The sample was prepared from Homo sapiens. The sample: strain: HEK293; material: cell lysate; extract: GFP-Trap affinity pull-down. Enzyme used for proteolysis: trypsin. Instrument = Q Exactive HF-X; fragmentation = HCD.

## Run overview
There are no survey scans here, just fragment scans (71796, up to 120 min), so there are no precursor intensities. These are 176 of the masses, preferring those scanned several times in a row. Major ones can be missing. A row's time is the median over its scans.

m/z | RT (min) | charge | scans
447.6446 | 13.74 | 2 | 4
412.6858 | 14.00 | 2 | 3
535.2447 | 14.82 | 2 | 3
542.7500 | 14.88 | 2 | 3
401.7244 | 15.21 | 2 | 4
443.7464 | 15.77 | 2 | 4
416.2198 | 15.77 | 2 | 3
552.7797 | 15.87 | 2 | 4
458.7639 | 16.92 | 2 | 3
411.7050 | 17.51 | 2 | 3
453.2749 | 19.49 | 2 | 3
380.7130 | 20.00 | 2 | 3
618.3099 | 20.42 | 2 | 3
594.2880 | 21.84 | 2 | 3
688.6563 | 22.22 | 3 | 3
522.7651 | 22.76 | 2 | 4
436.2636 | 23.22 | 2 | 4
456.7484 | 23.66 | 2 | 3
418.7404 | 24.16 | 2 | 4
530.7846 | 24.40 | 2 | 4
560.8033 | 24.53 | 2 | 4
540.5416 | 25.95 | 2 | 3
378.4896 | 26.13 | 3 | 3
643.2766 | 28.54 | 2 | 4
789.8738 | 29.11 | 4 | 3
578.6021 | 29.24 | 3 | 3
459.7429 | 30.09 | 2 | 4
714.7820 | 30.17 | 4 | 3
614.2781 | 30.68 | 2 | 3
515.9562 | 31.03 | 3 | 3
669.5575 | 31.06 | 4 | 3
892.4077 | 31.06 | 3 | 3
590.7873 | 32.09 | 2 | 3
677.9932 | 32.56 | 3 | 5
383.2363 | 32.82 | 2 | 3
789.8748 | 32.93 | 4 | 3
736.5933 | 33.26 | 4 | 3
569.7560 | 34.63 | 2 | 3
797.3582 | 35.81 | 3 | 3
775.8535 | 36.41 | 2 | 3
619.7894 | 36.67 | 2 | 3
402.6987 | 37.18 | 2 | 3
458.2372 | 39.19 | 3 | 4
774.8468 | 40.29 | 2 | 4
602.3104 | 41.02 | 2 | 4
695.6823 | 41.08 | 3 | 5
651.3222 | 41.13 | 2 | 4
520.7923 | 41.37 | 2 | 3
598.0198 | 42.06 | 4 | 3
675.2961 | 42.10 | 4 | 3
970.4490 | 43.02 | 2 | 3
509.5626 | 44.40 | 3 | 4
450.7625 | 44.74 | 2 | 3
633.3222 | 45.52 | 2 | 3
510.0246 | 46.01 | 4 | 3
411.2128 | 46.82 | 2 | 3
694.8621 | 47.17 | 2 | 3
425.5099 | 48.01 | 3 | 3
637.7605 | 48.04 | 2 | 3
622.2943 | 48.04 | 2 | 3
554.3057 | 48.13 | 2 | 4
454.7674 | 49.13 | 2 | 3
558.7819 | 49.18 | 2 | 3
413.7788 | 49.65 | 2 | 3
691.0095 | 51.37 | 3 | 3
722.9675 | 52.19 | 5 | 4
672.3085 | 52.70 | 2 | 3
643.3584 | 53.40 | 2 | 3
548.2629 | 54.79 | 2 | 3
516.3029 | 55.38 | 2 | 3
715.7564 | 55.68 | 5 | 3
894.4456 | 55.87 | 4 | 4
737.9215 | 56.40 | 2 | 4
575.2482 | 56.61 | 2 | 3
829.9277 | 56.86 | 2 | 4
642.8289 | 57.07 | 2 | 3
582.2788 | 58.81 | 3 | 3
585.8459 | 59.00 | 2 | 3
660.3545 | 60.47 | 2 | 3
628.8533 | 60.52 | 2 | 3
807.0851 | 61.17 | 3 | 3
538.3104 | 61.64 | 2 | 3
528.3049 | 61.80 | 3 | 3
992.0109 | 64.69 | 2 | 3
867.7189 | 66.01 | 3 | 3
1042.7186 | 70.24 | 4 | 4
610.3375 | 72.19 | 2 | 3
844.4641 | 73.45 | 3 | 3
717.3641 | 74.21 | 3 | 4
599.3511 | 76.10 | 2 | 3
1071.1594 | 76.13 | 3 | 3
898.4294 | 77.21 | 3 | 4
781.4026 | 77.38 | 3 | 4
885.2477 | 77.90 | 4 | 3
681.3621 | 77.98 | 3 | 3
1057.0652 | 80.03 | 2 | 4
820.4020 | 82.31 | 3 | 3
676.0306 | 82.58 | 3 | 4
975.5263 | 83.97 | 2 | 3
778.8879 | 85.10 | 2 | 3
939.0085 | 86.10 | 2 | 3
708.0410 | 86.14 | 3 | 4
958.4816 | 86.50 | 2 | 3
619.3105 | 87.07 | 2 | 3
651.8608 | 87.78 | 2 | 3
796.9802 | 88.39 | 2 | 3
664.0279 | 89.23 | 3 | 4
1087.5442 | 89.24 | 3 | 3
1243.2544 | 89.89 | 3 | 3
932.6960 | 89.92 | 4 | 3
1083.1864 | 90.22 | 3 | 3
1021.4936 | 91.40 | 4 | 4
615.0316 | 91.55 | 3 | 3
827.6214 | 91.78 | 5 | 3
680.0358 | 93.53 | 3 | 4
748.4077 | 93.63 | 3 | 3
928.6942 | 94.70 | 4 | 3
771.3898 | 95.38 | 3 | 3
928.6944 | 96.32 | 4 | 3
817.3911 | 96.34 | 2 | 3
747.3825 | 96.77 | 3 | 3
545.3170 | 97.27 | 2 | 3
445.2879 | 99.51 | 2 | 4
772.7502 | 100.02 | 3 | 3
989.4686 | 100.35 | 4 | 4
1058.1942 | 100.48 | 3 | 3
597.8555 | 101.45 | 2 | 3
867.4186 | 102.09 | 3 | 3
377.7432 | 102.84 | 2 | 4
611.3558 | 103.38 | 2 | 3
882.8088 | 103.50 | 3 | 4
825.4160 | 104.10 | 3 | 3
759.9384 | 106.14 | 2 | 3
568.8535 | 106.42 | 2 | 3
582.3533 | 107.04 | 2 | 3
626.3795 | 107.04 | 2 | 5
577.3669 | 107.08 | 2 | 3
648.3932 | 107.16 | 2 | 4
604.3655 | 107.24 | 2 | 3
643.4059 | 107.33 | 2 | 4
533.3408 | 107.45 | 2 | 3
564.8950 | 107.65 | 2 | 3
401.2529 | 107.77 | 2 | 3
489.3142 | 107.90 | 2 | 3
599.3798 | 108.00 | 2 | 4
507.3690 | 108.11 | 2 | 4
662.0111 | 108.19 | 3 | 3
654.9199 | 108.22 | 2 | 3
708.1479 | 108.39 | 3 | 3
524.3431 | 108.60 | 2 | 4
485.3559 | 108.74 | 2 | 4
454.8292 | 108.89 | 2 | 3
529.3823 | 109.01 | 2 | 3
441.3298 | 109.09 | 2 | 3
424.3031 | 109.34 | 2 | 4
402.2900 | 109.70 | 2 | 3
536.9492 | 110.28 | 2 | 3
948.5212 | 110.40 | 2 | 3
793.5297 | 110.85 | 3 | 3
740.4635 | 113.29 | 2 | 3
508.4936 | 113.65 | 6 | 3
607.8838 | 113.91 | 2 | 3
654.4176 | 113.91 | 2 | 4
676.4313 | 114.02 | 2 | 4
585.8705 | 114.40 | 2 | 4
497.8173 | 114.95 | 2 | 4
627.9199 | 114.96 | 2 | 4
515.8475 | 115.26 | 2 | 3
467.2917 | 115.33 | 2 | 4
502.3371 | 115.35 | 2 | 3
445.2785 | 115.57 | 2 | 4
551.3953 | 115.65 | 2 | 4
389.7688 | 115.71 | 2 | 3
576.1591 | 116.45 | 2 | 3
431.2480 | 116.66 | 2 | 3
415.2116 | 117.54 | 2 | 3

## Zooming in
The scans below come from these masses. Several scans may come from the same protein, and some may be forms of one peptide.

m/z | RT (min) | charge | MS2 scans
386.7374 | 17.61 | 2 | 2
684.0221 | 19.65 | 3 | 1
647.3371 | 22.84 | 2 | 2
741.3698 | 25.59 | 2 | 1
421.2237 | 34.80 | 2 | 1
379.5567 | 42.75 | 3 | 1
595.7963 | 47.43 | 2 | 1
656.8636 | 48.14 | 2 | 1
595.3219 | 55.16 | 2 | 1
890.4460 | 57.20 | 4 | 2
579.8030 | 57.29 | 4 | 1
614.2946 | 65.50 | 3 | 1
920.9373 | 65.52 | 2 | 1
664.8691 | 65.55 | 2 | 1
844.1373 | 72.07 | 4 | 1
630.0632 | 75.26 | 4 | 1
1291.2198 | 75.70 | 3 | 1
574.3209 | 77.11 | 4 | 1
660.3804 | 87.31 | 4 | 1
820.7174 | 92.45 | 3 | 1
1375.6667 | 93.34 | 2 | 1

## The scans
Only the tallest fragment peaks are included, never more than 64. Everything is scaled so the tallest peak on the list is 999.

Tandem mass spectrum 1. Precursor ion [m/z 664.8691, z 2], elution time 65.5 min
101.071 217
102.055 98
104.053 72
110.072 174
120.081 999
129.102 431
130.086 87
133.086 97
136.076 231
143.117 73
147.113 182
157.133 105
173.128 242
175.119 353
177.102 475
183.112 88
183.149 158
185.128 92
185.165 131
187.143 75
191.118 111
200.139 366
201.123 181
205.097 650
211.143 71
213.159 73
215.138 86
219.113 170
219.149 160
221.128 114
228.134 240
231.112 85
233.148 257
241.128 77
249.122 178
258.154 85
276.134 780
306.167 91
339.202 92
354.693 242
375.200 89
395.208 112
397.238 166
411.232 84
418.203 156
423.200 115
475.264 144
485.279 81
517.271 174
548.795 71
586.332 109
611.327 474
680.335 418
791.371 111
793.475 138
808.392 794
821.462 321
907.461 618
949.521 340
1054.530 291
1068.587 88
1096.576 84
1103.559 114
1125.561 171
Peak identities: y2 +TL (233.148) | b2 +TR (258.154) | b6 (611.327) | b6^2+ (306.167) | b7^2+ +P (354.693) | b8 +I (821.462) | b8^2+ (411.232) | b9 +Q (949.521) | b9^2+ (475.264) | b10 +F (1096.576) | b10^2+ (548.795) | y2-H2O (215.138) | b2-NH3 (241.128) | a10 (1068.587) | int. PIQ (339.202) | imm(Q) (101.071) | imm(F) (120.081)
Leading candidate: TRPAANPIQFTL
Confidence: 99%

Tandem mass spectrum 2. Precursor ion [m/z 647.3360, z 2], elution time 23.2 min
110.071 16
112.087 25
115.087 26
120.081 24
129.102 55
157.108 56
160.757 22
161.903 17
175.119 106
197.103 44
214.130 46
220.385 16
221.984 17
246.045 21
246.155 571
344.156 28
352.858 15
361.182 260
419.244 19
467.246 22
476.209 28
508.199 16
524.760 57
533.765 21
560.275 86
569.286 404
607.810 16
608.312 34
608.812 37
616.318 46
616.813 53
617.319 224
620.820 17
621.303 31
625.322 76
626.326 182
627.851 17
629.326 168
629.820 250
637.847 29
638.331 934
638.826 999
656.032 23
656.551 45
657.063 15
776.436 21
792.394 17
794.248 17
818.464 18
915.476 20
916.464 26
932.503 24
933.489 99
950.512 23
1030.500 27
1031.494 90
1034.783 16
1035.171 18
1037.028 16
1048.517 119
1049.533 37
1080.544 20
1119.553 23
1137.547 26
Peak identities: y1 +R (175.119) | y2 +A (246.155) | y3 +N(deam) (361.182) | y4 +D (476.209) | y9 (1080.544) | b2 +GR (214.130) | b7 (818.464) | b8 +D (933.489) | b8^2+ (467.246) | b9 +N(deam) (1048.517) | b9^2+ (524.760) | b10 +A (1119.553) | b10^2+ (560.275) | y1-H2O (157.108) | y3-NH3 (344.156) | b2-NH3 (197.103) | b8-H2O (915.476) | b8-NH3 (916.464) | b9-H2O (1030.500) | b9-NH3 (1031.494) | prec-H2O^2+ (638.331) | prec-NH3^2+ (638.826) | imm(R-NH3) (112.087) | imm(F) (120.081)
Leading candidate: GRFTISRDN(deam)AR
Confidence: 99%

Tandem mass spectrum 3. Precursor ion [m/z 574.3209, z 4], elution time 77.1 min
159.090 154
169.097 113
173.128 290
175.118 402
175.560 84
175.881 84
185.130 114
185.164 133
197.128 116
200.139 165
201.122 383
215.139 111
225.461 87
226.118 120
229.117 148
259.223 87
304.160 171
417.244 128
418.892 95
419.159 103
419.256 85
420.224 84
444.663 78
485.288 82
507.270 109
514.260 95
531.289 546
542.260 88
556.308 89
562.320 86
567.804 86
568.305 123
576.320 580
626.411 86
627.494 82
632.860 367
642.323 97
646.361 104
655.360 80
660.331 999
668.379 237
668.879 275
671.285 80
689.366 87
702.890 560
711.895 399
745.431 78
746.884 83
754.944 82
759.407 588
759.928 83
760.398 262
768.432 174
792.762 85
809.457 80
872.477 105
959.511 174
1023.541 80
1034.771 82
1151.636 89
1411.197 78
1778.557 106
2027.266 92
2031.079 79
Peak identities: y1 +R (175.118) | y2 +E (304.160) | y3 +I (417.244) | y4 +N (531.289) | y5 +E (660.331) | y6 +V (759.407) | y7 +L (872.477) | y8 +S (959.511) | b7^2+ (419.256) | b9 +WQ (1151.636) | b9^2+ (576.320) | b10^2+ +L (632.860) | b11^2+ +A (668.379) | b12^2+ +S (711.895) | b13^2+ +L (768.432) | y4-NH3 (514.260) | y5-H2O (642.323) | y9-NH3^2+ (507.270) | b9-NH3^2+ (567.804) | b12-H2O^2+ (702.890) | b13-NH3^2+ (759.928) | b14-NH3^2+ (809.457) | int. SL-CO (173.128) | int. LA (185.130) | int. PV (197.128) | int. SL (201.122) | int. VE (229.117) | imm(W) (159.090) | b11^2+ isotope (668.879)
Leading candidate: KENIRPVWQLASLVENIER
Confidence: 99%

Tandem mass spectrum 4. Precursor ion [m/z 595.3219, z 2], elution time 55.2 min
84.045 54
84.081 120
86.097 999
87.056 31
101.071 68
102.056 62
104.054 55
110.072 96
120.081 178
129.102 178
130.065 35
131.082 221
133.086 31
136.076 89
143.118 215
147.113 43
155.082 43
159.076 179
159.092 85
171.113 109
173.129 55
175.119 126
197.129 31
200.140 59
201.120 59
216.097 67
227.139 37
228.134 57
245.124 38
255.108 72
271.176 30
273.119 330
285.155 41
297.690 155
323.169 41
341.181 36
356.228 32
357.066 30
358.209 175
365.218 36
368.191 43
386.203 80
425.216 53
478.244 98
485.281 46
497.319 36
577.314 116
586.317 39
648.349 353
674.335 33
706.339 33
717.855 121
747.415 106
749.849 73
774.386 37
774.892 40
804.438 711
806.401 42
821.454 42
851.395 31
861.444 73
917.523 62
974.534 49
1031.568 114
Peak identities: y1 +R (175.119) | y4 +SCI (478.244) | y5 +V (577.314) | y6 +A (648.349) | y7 +V (747.415) | y8 +G (804.438) | y9 +I (917.523) | y10 +G (974.534) | y11 +G (1031.568) | b2 +SA (159.076) | b3 +G (216.097) | b4 +G (273.119) | b5 +I (386.203) | y2-NH3 (271.176) | b4-H2O (255.108) | b5-H2O (368.191) | b6-H2O (425.216) | a2 (131.082) | a4 (245.124) | a5 (358.209) | prec-H2O^2+ (586.317) | int. GI-CO (143.118) | int. GI (171.113) | int. GGI (228.134) | int. GGIG (285.155) | imm(L/I) (86.097)
Leading candidate: SAGGIGVAVSCIR
Confidence: 99%

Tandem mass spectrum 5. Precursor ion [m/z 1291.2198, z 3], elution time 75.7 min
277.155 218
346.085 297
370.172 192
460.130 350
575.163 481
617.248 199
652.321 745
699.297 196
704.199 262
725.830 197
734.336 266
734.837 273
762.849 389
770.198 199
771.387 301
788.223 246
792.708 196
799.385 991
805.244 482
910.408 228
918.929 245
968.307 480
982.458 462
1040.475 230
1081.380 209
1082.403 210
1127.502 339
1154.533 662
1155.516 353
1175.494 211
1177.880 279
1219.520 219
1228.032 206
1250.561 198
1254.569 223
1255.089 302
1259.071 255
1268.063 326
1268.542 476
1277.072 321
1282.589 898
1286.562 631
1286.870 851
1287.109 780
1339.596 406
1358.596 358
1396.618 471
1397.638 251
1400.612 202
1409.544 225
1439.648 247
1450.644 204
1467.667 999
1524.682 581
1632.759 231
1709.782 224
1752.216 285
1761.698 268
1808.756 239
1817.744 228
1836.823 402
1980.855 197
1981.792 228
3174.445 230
Peak identities: b6 (652.321) | b7 +F (799.385) | b10 +PSG (1040.475) | b11 +N (1154.533) | b12 +Q (1282.589) | b13 +G (1339.596) | b14 +G (1396.618) | b15 +A (1467.667) | b15^2+ (734.336) | b16 +G (1524.682) | b16^2+ (762.849) | b19 +PSQ (1836.823) | b19^2+ (918.929) | b21 +GS (1980.855) | b26^2+ (1155.516) | b29^2+ +GSV (1277.072) | b30^2+ +Y (1358.596) | b15-NH3 (1450.644) | b15-NH3^2+ (725.830) | b19-NH3^2+ (910.408) | b27-NH3^2+ (1175.494) | b29-H2O^2+ (1268.063) | b29-NH3^2+ (1268.542) | b31-NH3^2+ (1400.612) | b37-NH3^2+ (1752.216) | b38-NH3^2+ (1808.756) | a7 (771.387) | int. LY (277.155) | int. DDD (346.085) | int. GPSQ (370.172) | int. DNDD (460.130) | b15^2+ isotope (734.837)
Leading candidate: GFGSFRFPSGNQGGAGPSQGSGGGTGGSVYTEDNDDDLYG
Confidence: 90%

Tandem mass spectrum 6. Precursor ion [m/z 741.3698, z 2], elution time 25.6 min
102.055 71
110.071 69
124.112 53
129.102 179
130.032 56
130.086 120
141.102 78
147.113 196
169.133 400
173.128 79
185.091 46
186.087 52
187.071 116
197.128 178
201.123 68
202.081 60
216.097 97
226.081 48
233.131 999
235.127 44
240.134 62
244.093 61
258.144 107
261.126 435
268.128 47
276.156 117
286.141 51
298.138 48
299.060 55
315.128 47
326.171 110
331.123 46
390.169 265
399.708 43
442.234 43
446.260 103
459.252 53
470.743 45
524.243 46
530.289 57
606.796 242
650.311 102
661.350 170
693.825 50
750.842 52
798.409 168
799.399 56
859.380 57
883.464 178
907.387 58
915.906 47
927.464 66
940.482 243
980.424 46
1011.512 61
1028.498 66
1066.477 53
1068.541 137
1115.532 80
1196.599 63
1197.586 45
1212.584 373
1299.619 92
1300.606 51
Peak identities: y1 +K (147.113) | y5 (459.252) | y6 +A (530.289) | y10 (883.464) | y10^2+ (442.234) | y11 +G (940.482) | y11^2+ (470.743) | y12 +A (1011.512) | y13 +G (1068.541) | y15 +GA (1196.599) | b2 +GE (187.071) | b3 +V (286.141) | y1-H2O (129.102) | y1-NH3 (130.086) | y2-NH3 (201.123) | b3-H2O (268.128) | b7-H2O (524.243) | a3 (258.144) | int. GAG (186.087) | imm(E) (102.055)
Leading candidate: GEVGAGAGPGAQAGPSAK
Confidence: 99%
Further peaks fit a co-eluting peptide: M(ox)LENTDNSSPSTEHSQGLEK (3+), giving b2 (261.126) | y2 (276.156) | b3 (390.169) | y4 (446.260) | y6 (661.350) | y7 (798.409) | y9 (1028.498) | y10 (1115.532) | y11 (1212.584) | y12 (1299.619)

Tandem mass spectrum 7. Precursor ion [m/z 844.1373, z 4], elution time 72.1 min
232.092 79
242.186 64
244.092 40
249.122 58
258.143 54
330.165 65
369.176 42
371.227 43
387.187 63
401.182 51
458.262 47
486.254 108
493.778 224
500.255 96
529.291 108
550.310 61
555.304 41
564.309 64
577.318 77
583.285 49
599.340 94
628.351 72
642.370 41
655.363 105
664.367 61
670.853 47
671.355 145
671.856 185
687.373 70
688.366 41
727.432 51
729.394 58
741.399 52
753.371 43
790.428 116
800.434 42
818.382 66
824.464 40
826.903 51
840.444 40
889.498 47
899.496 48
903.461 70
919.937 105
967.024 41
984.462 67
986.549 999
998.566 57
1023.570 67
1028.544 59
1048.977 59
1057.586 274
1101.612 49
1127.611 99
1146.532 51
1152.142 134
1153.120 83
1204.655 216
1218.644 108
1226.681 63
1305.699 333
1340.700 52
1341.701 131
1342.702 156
Peak identities: none made
Leading candidate: unassigned
A peptide near this m/z would explain some peaks: VETGVLKPGM(ox)VVTFAPVNVTTEVK (3+), giving b3 (330.165) | b4 (387.187) | b5 (486.254) | y5 (577.318) | b6 (599.340) | b7 (727.432) | y7 (790.428) | y8 (889.498) | y9 (986.549) | b10 (1028.544) | y10 (1057.586) | b11 (1127.611) | y11 (1204.655) | b12 (1226.681) | y12 (1305.699)

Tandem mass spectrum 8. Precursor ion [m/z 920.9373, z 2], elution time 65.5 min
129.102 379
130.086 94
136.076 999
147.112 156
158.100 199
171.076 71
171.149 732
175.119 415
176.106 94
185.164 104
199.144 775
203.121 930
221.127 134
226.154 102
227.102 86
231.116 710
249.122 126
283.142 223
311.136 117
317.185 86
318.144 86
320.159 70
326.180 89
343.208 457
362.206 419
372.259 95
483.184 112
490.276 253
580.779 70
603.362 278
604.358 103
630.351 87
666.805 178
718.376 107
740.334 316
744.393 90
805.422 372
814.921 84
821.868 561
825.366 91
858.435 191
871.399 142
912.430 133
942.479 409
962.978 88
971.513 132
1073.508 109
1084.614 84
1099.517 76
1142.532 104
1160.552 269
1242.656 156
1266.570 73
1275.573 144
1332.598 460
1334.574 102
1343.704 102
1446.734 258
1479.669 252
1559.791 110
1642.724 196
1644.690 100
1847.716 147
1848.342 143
Peak identities: y1 +R (175.119) | y3 +PA (343.208) | y4 +F (490.276) | y5 +I (603.362) | y7 +SD (805.422) | y8 +H (942.479) | y9 +M (1073.508) | y10 +S (1160.552) | y10^2+ (580.779) | y11 +D (1275.573) | y12 +G (1332.598) | y12^2+ (666.805) | y13 +F (1479.669) | y13^2+ (740.334) | y14 +Y (1642.724) | y14^2+ (821.868) | y15^2+ +V (871.399) | b2 +VV (199.144) | b3 +Y (362.206) | y3-NH3 (326.180) | y10-H2O (1142.532) | a2 (171.149) | prec-NH3^2+ (912.430) | int. YF-CO (283.142) | int. YF (311.136) | int. YFGD (483.184) | imm(Y) (136.076)
Leading candidate: VVYFGDSMHSDIFPAR
Confidence: 99%

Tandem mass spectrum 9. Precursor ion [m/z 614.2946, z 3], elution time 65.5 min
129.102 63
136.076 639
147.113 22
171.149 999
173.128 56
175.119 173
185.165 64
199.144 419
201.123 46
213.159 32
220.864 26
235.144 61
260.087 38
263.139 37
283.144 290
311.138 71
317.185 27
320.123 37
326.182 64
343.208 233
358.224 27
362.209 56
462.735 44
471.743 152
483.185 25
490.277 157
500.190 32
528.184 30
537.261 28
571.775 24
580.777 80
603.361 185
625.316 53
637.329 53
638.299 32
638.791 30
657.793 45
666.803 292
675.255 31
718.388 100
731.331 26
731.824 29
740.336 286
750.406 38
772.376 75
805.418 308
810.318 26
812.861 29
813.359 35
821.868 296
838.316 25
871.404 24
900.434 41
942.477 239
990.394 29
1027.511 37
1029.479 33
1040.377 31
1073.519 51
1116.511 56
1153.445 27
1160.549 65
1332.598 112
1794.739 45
Same neutral mass as scan 8, in a different charge state and at about the same time. The peaks in common include that scan's y9, y10, y10^2+, y12, y12^2+, y13^2+, y14^2+ and y15^2+.
Peak identities: y1 +R (175.119) | y3 +PA (343.208) | y4 +F (490.277) | y5 +I (603.361) | y6 +D (718.388) | y7 +S (805.418) | y8 +H (942.477) | y8^2+ (471.743) | y9 +M (1073.519) | y9^2+ (537.261) | y10 +S (1160.549) | y10^2+ (580.777) | y12 +GD (1332.598) | y12^2+ (666.803) | y13^2+ +F (740.336) | y14^2+ +Y (821.868) | y15^2+ +V (871.404) | b2 +VV (199.144) | b3 +Y (362.209) | y3-NH3 (326.182) | y8-H2O^2+ (462.735) | y10-H2O^2+ (571.775) | y12-H2O^2+ (657.793) | y13-H2O^2+ (731.331) | y13-NH3^2+ (731.824) | y14-H2O^2+ (812.861) | y14-NH3^2+ (813.359) | a2 (171.149) | int. VY-CO (235.144) | int. GDS (260.087) | int. VY (263.139) | int. YF-CO (283.144) | int. YF (311.138) | int. FGD (320.123) | int. YFGD (483.185) | imm(Y) (136.076)
Leading candidate: VVYFGDSMHSDIFPAR
Confidence: 99%

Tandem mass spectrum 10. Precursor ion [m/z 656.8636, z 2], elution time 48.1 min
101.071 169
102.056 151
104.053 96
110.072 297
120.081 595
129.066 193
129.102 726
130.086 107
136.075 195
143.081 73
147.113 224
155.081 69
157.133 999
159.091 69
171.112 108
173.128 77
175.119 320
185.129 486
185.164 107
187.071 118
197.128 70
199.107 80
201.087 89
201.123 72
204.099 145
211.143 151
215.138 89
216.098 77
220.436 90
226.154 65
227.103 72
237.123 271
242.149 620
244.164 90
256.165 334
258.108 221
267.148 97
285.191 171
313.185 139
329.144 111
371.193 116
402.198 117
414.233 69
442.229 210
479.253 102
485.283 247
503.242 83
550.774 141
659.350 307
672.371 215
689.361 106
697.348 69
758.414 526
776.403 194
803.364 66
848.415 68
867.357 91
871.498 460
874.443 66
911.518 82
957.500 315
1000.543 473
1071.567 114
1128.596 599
Peak identities: y1 +R (175.119) | y7 (758.414) | y8 +L (871.498) | y9 +E (1000.543) | y10 +A (1071.567) | b2 +LQ (242.149) | b3 +A (313.185) | b4 +E (442.229) | y7-NH3^2+ (371.193) | a3 (285.191) | a4 (414.233) | int. LAA (256.165) | int. QAE (329.144) | imm(Q) (101.071) | imm(E) (102.056)
Leading candidate: LQAELAAQEALR
Confidence: 90%

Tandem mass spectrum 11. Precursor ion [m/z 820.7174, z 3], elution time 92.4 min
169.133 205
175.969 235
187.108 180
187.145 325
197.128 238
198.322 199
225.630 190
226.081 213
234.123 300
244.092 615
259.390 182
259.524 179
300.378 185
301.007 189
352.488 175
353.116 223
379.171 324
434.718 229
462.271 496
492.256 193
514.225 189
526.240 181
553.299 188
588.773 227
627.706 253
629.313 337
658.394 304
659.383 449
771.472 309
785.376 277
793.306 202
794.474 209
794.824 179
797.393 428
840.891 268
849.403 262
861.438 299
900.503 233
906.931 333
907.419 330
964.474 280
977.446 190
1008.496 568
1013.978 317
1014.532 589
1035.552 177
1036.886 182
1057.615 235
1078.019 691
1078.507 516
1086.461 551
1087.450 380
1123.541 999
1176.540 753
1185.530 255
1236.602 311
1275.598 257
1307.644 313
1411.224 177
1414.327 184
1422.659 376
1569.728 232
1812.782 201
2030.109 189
Peak identities: y4 (492.256) | y5 +H (629.313) | y10 (1176.540) | y10^2+ (588.773) | y11 +V (1275.598) | b3 +(ac)-AQH (379.171) | b4 +F (526.240) | b7 +SLA (797.393) | b8^2+ +A (434.718) | b10 +CD (1086.461) | b11 +V (1185.530) | b17-H2O^2+ (907.419)
Leading candidate: (ac)-AQHFSLAACDVVGFDLDHTLCR
Confidence: 90%
Further peaks fit a co-eluting peptide: GYKIPVIENLGATLDQFDAIDFSDNEIRK (4+), giving b4 (462.271) | y5 (659.383) | b7 (771.472) | y7 (861.438) | y11 (1307.644)

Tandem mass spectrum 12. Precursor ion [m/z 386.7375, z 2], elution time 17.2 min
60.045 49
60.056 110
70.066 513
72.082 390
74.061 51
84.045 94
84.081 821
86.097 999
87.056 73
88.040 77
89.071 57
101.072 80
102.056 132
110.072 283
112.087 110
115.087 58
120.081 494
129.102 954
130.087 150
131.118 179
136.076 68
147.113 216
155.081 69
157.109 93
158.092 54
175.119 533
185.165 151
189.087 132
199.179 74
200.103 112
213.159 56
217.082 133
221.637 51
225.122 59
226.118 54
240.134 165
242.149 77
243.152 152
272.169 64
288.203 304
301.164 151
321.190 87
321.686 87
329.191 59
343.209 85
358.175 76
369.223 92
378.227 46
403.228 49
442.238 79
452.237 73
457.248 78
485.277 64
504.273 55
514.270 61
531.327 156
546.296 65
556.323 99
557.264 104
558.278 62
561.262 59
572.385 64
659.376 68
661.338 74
Peak identities: none made
Leading candidate: unknown

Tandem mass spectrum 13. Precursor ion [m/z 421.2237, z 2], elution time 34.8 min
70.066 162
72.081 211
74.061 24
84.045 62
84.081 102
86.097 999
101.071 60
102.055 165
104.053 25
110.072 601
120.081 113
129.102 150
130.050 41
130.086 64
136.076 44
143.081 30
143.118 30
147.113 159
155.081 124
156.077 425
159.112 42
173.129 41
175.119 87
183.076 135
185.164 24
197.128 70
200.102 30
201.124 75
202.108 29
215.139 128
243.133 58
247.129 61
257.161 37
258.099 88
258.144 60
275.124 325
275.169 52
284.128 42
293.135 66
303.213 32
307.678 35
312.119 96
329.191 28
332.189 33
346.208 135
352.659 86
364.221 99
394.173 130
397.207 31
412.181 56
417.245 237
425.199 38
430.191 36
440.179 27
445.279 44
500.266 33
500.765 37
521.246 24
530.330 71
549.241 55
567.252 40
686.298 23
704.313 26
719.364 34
Peak identities: y1 +K (147.113) | y2 +Q (275.169) | y3 +A (346.208) | y4 +A (417.245) | y5 +L (530.330) | b2 +(pyro)-QA (183.076) | b3 +E (312.119) | b4 +L (425.199) | y1-H2O (129.102) | y1-NH3 (130.086) | y2-H2O (257.161) | y2-NH3 (258.144) | a1 (84.045) | a2 (155.081) | a4 (397.207) | imm(K-NH3) (84.081) | imm(L/I) (86.097) | imm(Q) (101.071) | imm(E) (102.055)
Leading candidate: (pyro)-QAELAAQK
Confidence: 99%

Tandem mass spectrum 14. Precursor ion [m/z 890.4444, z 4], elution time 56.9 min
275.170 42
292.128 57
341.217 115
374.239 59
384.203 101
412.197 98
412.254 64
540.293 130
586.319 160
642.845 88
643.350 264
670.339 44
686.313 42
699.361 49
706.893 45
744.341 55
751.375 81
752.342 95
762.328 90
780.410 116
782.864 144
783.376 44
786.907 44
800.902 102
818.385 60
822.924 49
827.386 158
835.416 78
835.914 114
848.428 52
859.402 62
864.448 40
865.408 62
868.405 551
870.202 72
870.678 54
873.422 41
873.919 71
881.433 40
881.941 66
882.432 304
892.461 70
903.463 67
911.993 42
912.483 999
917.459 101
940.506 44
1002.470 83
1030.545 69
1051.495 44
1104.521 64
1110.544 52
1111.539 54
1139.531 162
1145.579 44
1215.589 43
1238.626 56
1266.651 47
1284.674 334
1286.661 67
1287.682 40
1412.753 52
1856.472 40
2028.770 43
Peak identities: none made
Leading candidate: no reliable match

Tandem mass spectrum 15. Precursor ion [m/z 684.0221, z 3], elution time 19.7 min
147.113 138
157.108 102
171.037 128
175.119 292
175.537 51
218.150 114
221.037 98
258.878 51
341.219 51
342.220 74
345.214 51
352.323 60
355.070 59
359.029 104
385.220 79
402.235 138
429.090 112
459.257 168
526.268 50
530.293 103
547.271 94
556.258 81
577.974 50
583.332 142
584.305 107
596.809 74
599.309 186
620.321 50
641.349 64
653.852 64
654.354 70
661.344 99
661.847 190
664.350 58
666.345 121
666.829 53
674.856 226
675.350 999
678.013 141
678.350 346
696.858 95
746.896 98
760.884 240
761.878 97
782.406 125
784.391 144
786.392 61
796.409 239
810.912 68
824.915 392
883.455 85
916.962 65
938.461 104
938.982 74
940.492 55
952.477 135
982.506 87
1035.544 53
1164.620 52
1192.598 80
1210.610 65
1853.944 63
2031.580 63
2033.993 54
Against scan 6, this peptide measures about 568.32 Da heavier. The peaks in common include that scan's y1, y5, y6, y10 and y11.
Peak identities: y1 +K (147.113) | y2 +A (218.150) | y4 +PS (402.235) | y5 +G (459.257) | y6 +A (530.293) | y10 (883.455) | y11 +G (940.492) | b10 (982.506) | b13^2+ +GAG (584.305) | b15^2+ +PG (661.344) | b16^2+ +A (696.858) | b17^2+ +Q (760.884) | b18^2+ +A (796.409) | b19^2+ +G (824.915) | b21^2+ +PS (916.962) | b22^2+ +A (952.477) | y13-NH3^2+ (526.268) | y19-NH3^2+ (810.912) | y22-H2O^2+ (938.461) | y22-NH3^2+ (938.982) | b12-NH3^2+ (547.271) | prec-H2O^3+ (678.013) | prec-NH3^3+ (678.350)
Leading candidate: RAQGRGEVGAGAGPGAQAGPSAK
Confidence: 90%

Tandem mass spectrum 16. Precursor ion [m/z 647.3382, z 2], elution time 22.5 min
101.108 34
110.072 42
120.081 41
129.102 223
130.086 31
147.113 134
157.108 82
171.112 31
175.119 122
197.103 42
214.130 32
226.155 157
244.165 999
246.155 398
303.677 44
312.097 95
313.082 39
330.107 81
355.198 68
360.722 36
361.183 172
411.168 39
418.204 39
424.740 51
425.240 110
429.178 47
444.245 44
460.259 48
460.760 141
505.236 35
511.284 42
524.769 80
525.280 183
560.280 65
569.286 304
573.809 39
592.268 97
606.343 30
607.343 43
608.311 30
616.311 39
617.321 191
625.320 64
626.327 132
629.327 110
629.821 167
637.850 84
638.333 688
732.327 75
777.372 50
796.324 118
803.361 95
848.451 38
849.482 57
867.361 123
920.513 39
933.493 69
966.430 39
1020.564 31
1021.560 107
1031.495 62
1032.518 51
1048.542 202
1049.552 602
Peak identities: y1 +R (175.119) | y2 +A (246.155) | y3 +N(deam) (361.183) | b2 +GR (214.130) | b8 (933.493) | b10^2+ +N(deam)A (560.280) | y1-H2O (157.108) | b2-NH3 (197.103) | b9-NH3 (1031.495) | prec-H2O^2+ (638.333) | imm(F) (120.081)
Leading candidate: GRFTISRDN(deam)AR
Confidence: 45%

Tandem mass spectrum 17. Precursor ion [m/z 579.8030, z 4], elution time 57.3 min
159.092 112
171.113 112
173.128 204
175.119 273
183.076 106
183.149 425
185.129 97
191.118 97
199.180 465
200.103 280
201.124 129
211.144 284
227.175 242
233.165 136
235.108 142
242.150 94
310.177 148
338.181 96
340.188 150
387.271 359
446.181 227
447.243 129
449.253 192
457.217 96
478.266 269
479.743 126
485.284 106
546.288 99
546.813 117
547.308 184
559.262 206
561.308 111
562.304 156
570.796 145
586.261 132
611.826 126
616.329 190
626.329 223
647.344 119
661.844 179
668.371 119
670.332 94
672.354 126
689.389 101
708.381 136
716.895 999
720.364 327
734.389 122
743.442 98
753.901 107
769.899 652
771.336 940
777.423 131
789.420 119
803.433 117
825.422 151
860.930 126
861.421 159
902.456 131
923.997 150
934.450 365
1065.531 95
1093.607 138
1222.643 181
Peak identities: y2 +YK (310.177) | y3 +H (447.243) | y8 (1093.607) | y8^2+ (547.308) | y9 +E (1222.643) | y9^2+ (611.826) | y10^2+ +L (668.371) | y11^2+ +P (716.895) | y11^3+ (478.266) | b4 (457.217) | b5 +E (586.261) | b7 +QG (771.336) | y11-NH3^2+ (708.381) | int. PLE (340.188)
Leading candidate: GRNEEQGIPLEYLEKLHYK
Confidence: 99%

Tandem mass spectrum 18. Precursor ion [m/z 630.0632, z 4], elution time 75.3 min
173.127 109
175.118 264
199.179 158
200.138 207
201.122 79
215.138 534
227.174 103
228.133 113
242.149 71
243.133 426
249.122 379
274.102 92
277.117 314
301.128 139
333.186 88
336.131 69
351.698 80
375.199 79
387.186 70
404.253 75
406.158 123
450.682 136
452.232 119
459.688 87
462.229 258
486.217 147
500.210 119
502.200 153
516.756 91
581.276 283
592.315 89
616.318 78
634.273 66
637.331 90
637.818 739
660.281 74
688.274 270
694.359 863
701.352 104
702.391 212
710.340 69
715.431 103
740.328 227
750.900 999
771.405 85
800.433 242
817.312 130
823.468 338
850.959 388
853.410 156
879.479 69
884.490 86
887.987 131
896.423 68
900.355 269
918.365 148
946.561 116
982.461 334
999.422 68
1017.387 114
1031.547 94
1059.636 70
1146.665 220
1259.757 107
Peak identities: y1 +R (175.118) | y3 +GT (333.186) | y4 +E (462.229) | y6 +GD (634.273) | y8^2+ +LR (452.232) | y9^2+ +E (516.756) | y10^2+ +E (581.276) | y11^2+ +L (637.818) | y12^2+ +I (694.359) | y13^2+ +L (750.900) | y14^2+ +V (800.433) | y15^2+ +T (850.959) | b2 +HY (301.128) | b4 +SN (502.200) | b5 +W (688.274) | b7 +ET (918.365) | b7^2+ (459.688) | b5-NH3^2+ (336.131) | b7-H2O (900.355) | b7-H2O^2+ (450.682) | b8-H2O (999.422) | a5 (660.281) | int. TV-CO (173.127) | int. LI-CO (199.179) | int. TV (201.122) | int. LE-CO (215.138) | int. LI (227.174) | int. LE (243.133)
Leading candidate: HYSNWETVLILEELRGDEGTR
Confidence: 99%

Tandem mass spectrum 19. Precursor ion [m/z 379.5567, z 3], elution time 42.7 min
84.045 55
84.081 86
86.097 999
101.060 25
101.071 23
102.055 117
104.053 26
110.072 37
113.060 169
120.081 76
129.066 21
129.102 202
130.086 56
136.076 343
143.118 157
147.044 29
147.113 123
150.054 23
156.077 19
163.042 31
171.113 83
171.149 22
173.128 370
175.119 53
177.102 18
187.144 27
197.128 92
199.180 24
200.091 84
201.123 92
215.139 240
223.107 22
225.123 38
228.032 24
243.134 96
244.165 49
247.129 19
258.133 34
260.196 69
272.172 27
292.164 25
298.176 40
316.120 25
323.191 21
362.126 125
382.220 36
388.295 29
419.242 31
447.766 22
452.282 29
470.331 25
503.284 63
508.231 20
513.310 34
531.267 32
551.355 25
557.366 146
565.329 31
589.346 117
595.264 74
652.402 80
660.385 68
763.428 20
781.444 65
Peak identities: y1 +K (147.113) | y2 +L (260.196) | y3 +K (388.295) | y4 +Y (551.355) | y5 +T (652.402) | y6 +E (781.444) | y7^2+ +L (447.766) | b2 +IE (243.134) | y1-H2O (129.102) | y1-NH3 (130.086) | y6-H2O (763.428) | y6-H2O^2+ (382.220) | y8-H2O^2+ (503.284) | b2-H2O (225.123) | a2 (215.139) | int. YK (292.164) | imm(E-H2O) (84.045) | imm(K-NH3) (84.081) | imm(L/I) (86.097) | imm(E) (102.055) | imm(Y) (136.076)
Leading candidate: IELETYKLK
Confidence: 99%

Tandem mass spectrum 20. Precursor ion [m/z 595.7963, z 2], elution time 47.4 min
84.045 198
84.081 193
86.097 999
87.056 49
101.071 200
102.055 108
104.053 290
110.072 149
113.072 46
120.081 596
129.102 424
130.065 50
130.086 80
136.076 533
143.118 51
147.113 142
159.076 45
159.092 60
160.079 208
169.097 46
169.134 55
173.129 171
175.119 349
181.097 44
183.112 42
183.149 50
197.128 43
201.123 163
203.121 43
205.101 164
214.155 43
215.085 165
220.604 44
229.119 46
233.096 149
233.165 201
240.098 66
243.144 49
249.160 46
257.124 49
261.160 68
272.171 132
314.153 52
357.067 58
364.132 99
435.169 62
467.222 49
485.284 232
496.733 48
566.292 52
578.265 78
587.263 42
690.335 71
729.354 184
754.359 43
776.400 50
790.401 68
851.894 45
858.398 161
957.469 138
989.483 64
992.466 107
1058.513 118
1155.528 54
Peak identities: none made
Leading candidate: no reliable match

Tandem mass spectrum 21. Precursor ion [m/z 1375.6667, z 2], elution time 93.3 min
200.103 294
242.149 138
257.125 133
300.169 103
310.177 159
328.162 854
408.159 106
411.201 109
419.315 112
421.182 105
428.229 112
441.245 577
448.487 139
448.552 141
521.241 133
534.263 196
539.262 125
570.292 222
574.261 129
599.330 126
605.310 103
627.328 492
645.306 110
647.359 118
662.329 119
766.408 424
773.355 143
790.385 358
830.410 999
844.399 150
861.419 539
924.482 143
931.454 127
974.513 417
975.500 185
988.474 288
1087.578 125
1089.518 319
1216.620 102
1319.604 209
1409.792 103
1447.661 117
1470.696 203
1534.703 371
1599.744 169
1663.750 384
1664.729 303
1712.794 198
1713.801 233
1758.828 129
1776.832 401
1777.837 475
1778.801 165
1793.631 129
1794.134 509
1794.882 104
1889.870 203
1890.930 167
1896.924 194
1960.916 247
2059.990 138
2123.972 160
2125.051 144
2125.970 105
Peak identities: y2 +YK (310.177) | y4 +M(ox)L (570.292) | y6 +PY (830.410) | y7 +T (931.454) | y8 +G (988.474) | y9 +T (1089.518) | y11 +TE (1319.604) | y12 +Q (1447.661) | y13 +S (1534.703) | y14 +E (1663.750) | y15 +I (1776.832) | b2 +AQ (200.103) | b3 +Q (328.162) | b4 +L (441.245) | b5 +W (627.328) | b6 +Y (790.385) | b7 +A (861.419) | b8 +I (974.513) | b9 +I (1087.578) | b10 +E (1216.620) | y6-CH4SO (766.408) | y8-CH4SO (924.482) | y13-CH4SO (1470.696) | y14-CH4SO (1599.744) | y15-H2O (1758.828) | b6-NH3 (773.355) | b7-NH3 (844.399) | a3 (300.169) | a5 (599.330) | int. QL (242.149) | int. QQ (257.125) | int. PYM(ox) (408.159) | int. WYA (421.182) | int. QLW (428.229) | int. PYM(ox)L (521.241) | y15 isotope (1777.837)
Leading candidate: AQQLWYAIIESQTETGTPYM(ox)LYK
Confidence: 99%

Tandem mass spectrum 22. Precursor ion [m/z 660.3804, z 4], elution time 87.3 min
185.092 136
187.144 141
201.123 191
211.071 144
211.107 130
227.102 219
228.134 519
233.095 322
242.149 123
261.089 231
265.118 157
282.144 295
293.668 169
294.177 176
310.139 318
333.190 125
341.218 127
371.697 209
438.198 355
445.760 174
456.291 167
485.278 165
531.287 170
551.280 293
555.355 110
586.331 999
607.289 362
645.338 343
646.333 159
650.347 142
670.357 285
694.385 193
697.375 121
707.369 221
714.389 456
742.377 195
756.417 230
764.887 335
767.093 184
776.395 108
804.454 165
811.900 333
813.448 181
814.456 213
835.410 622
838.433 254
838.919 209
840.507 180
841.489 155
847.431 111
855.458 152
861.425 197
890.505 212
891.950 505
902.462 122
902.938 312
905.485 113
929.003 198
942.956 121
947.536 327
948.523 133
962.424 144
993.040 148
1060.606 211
Peak identities: y4 (531.287) | y15^2+ (929.003) | y16^2+ +Q (993.040) | y20^3+ (804.454) | b2 +VQ (228.134) | b3 +L (341.218) | b13^2+ (756.417) | b2-NH3 (211.107)
Leading candidate: VQLSLLQTELKEEIELLKIENR
Confidence: 90%

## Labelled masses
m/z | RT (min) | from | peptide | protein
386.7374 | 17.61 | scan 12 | unknown | -
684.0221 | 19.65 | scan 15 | RAQGRGEVGAGAGPGAQAGPSAK | USP19
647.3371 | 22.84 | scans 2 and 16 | GRFTISRDN(deam)AR | -
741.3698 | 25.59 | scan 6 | GEVGAGAGPGAQAGPSAK | USP19
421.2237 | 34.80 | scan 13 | (pyro)-QAELAAQK | ARGLU1
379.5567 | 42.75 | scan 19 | IELETYKLK | CCDC6
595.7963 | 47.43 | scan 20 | unknown | -
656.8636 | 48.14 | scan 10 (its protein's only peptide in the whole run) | LQAELAAQEALR | LRRC45 (rests on one peptide)
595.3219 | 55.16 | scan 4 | SAGGIGVAVSCIR | RRM1
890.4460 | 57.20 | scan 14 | unknown | -
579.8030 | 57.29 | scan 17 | GRNEEQGIPLEYLEKLHYK | DCK
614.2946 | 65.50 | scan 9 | VVYFGDSMHSDIFPAR | NT5DC1
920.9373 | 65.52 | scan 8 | VVYFGDSMHSDIFPAR | NT5DC1
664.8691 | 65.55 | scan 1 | TRPAANPIQFTL | RRM1
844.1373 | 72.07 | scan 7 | unknown | -
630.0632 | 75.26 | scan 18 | HYSNWETVLILEELRGDEGTR | NT5DC1
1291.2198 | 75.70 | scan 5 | GFGSFRFPSGNQGGAGPSQGSGGGTGGSVYTEDNDDDLYG | VCP
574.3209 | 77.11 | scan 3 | KENIRPVWQLASLVENIER | TRIM26
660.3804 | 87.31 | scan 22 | VQLSLLQTELKEEIELLKIENR | PCNT
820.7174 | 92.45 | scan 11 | (ac)-AQHFSLAACDVVGFDLDHTLCR | NT5DC1
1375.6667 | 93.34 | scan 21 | AQQLWYAIIESQTETGTPYM(ox)LYK | RRM1

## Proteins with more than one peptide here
- Scans 1, 4 and 21: 3 peptides of Ribonucleoside-diphosphate reductase large subunit (RRM1, P23921). These scans cover residues 244-256, 386-408 and 741-752 of its 792 residues.
- Scans 6 and 15: 2 peptides of Isoform 2 of Ubiquitin carboxyl-terminal hydrolase 19 (USP19, O94966-2). These scans cover residues 232-254 of its 660 residues.
- Scans 8, 9, 11 and 18: 3 peptides of 5'-nucleotidase domain-containing protein 1 (NT5DC1, Q5TFE4). These scans cover residues 2-23 and 308-344 of its 455 residues.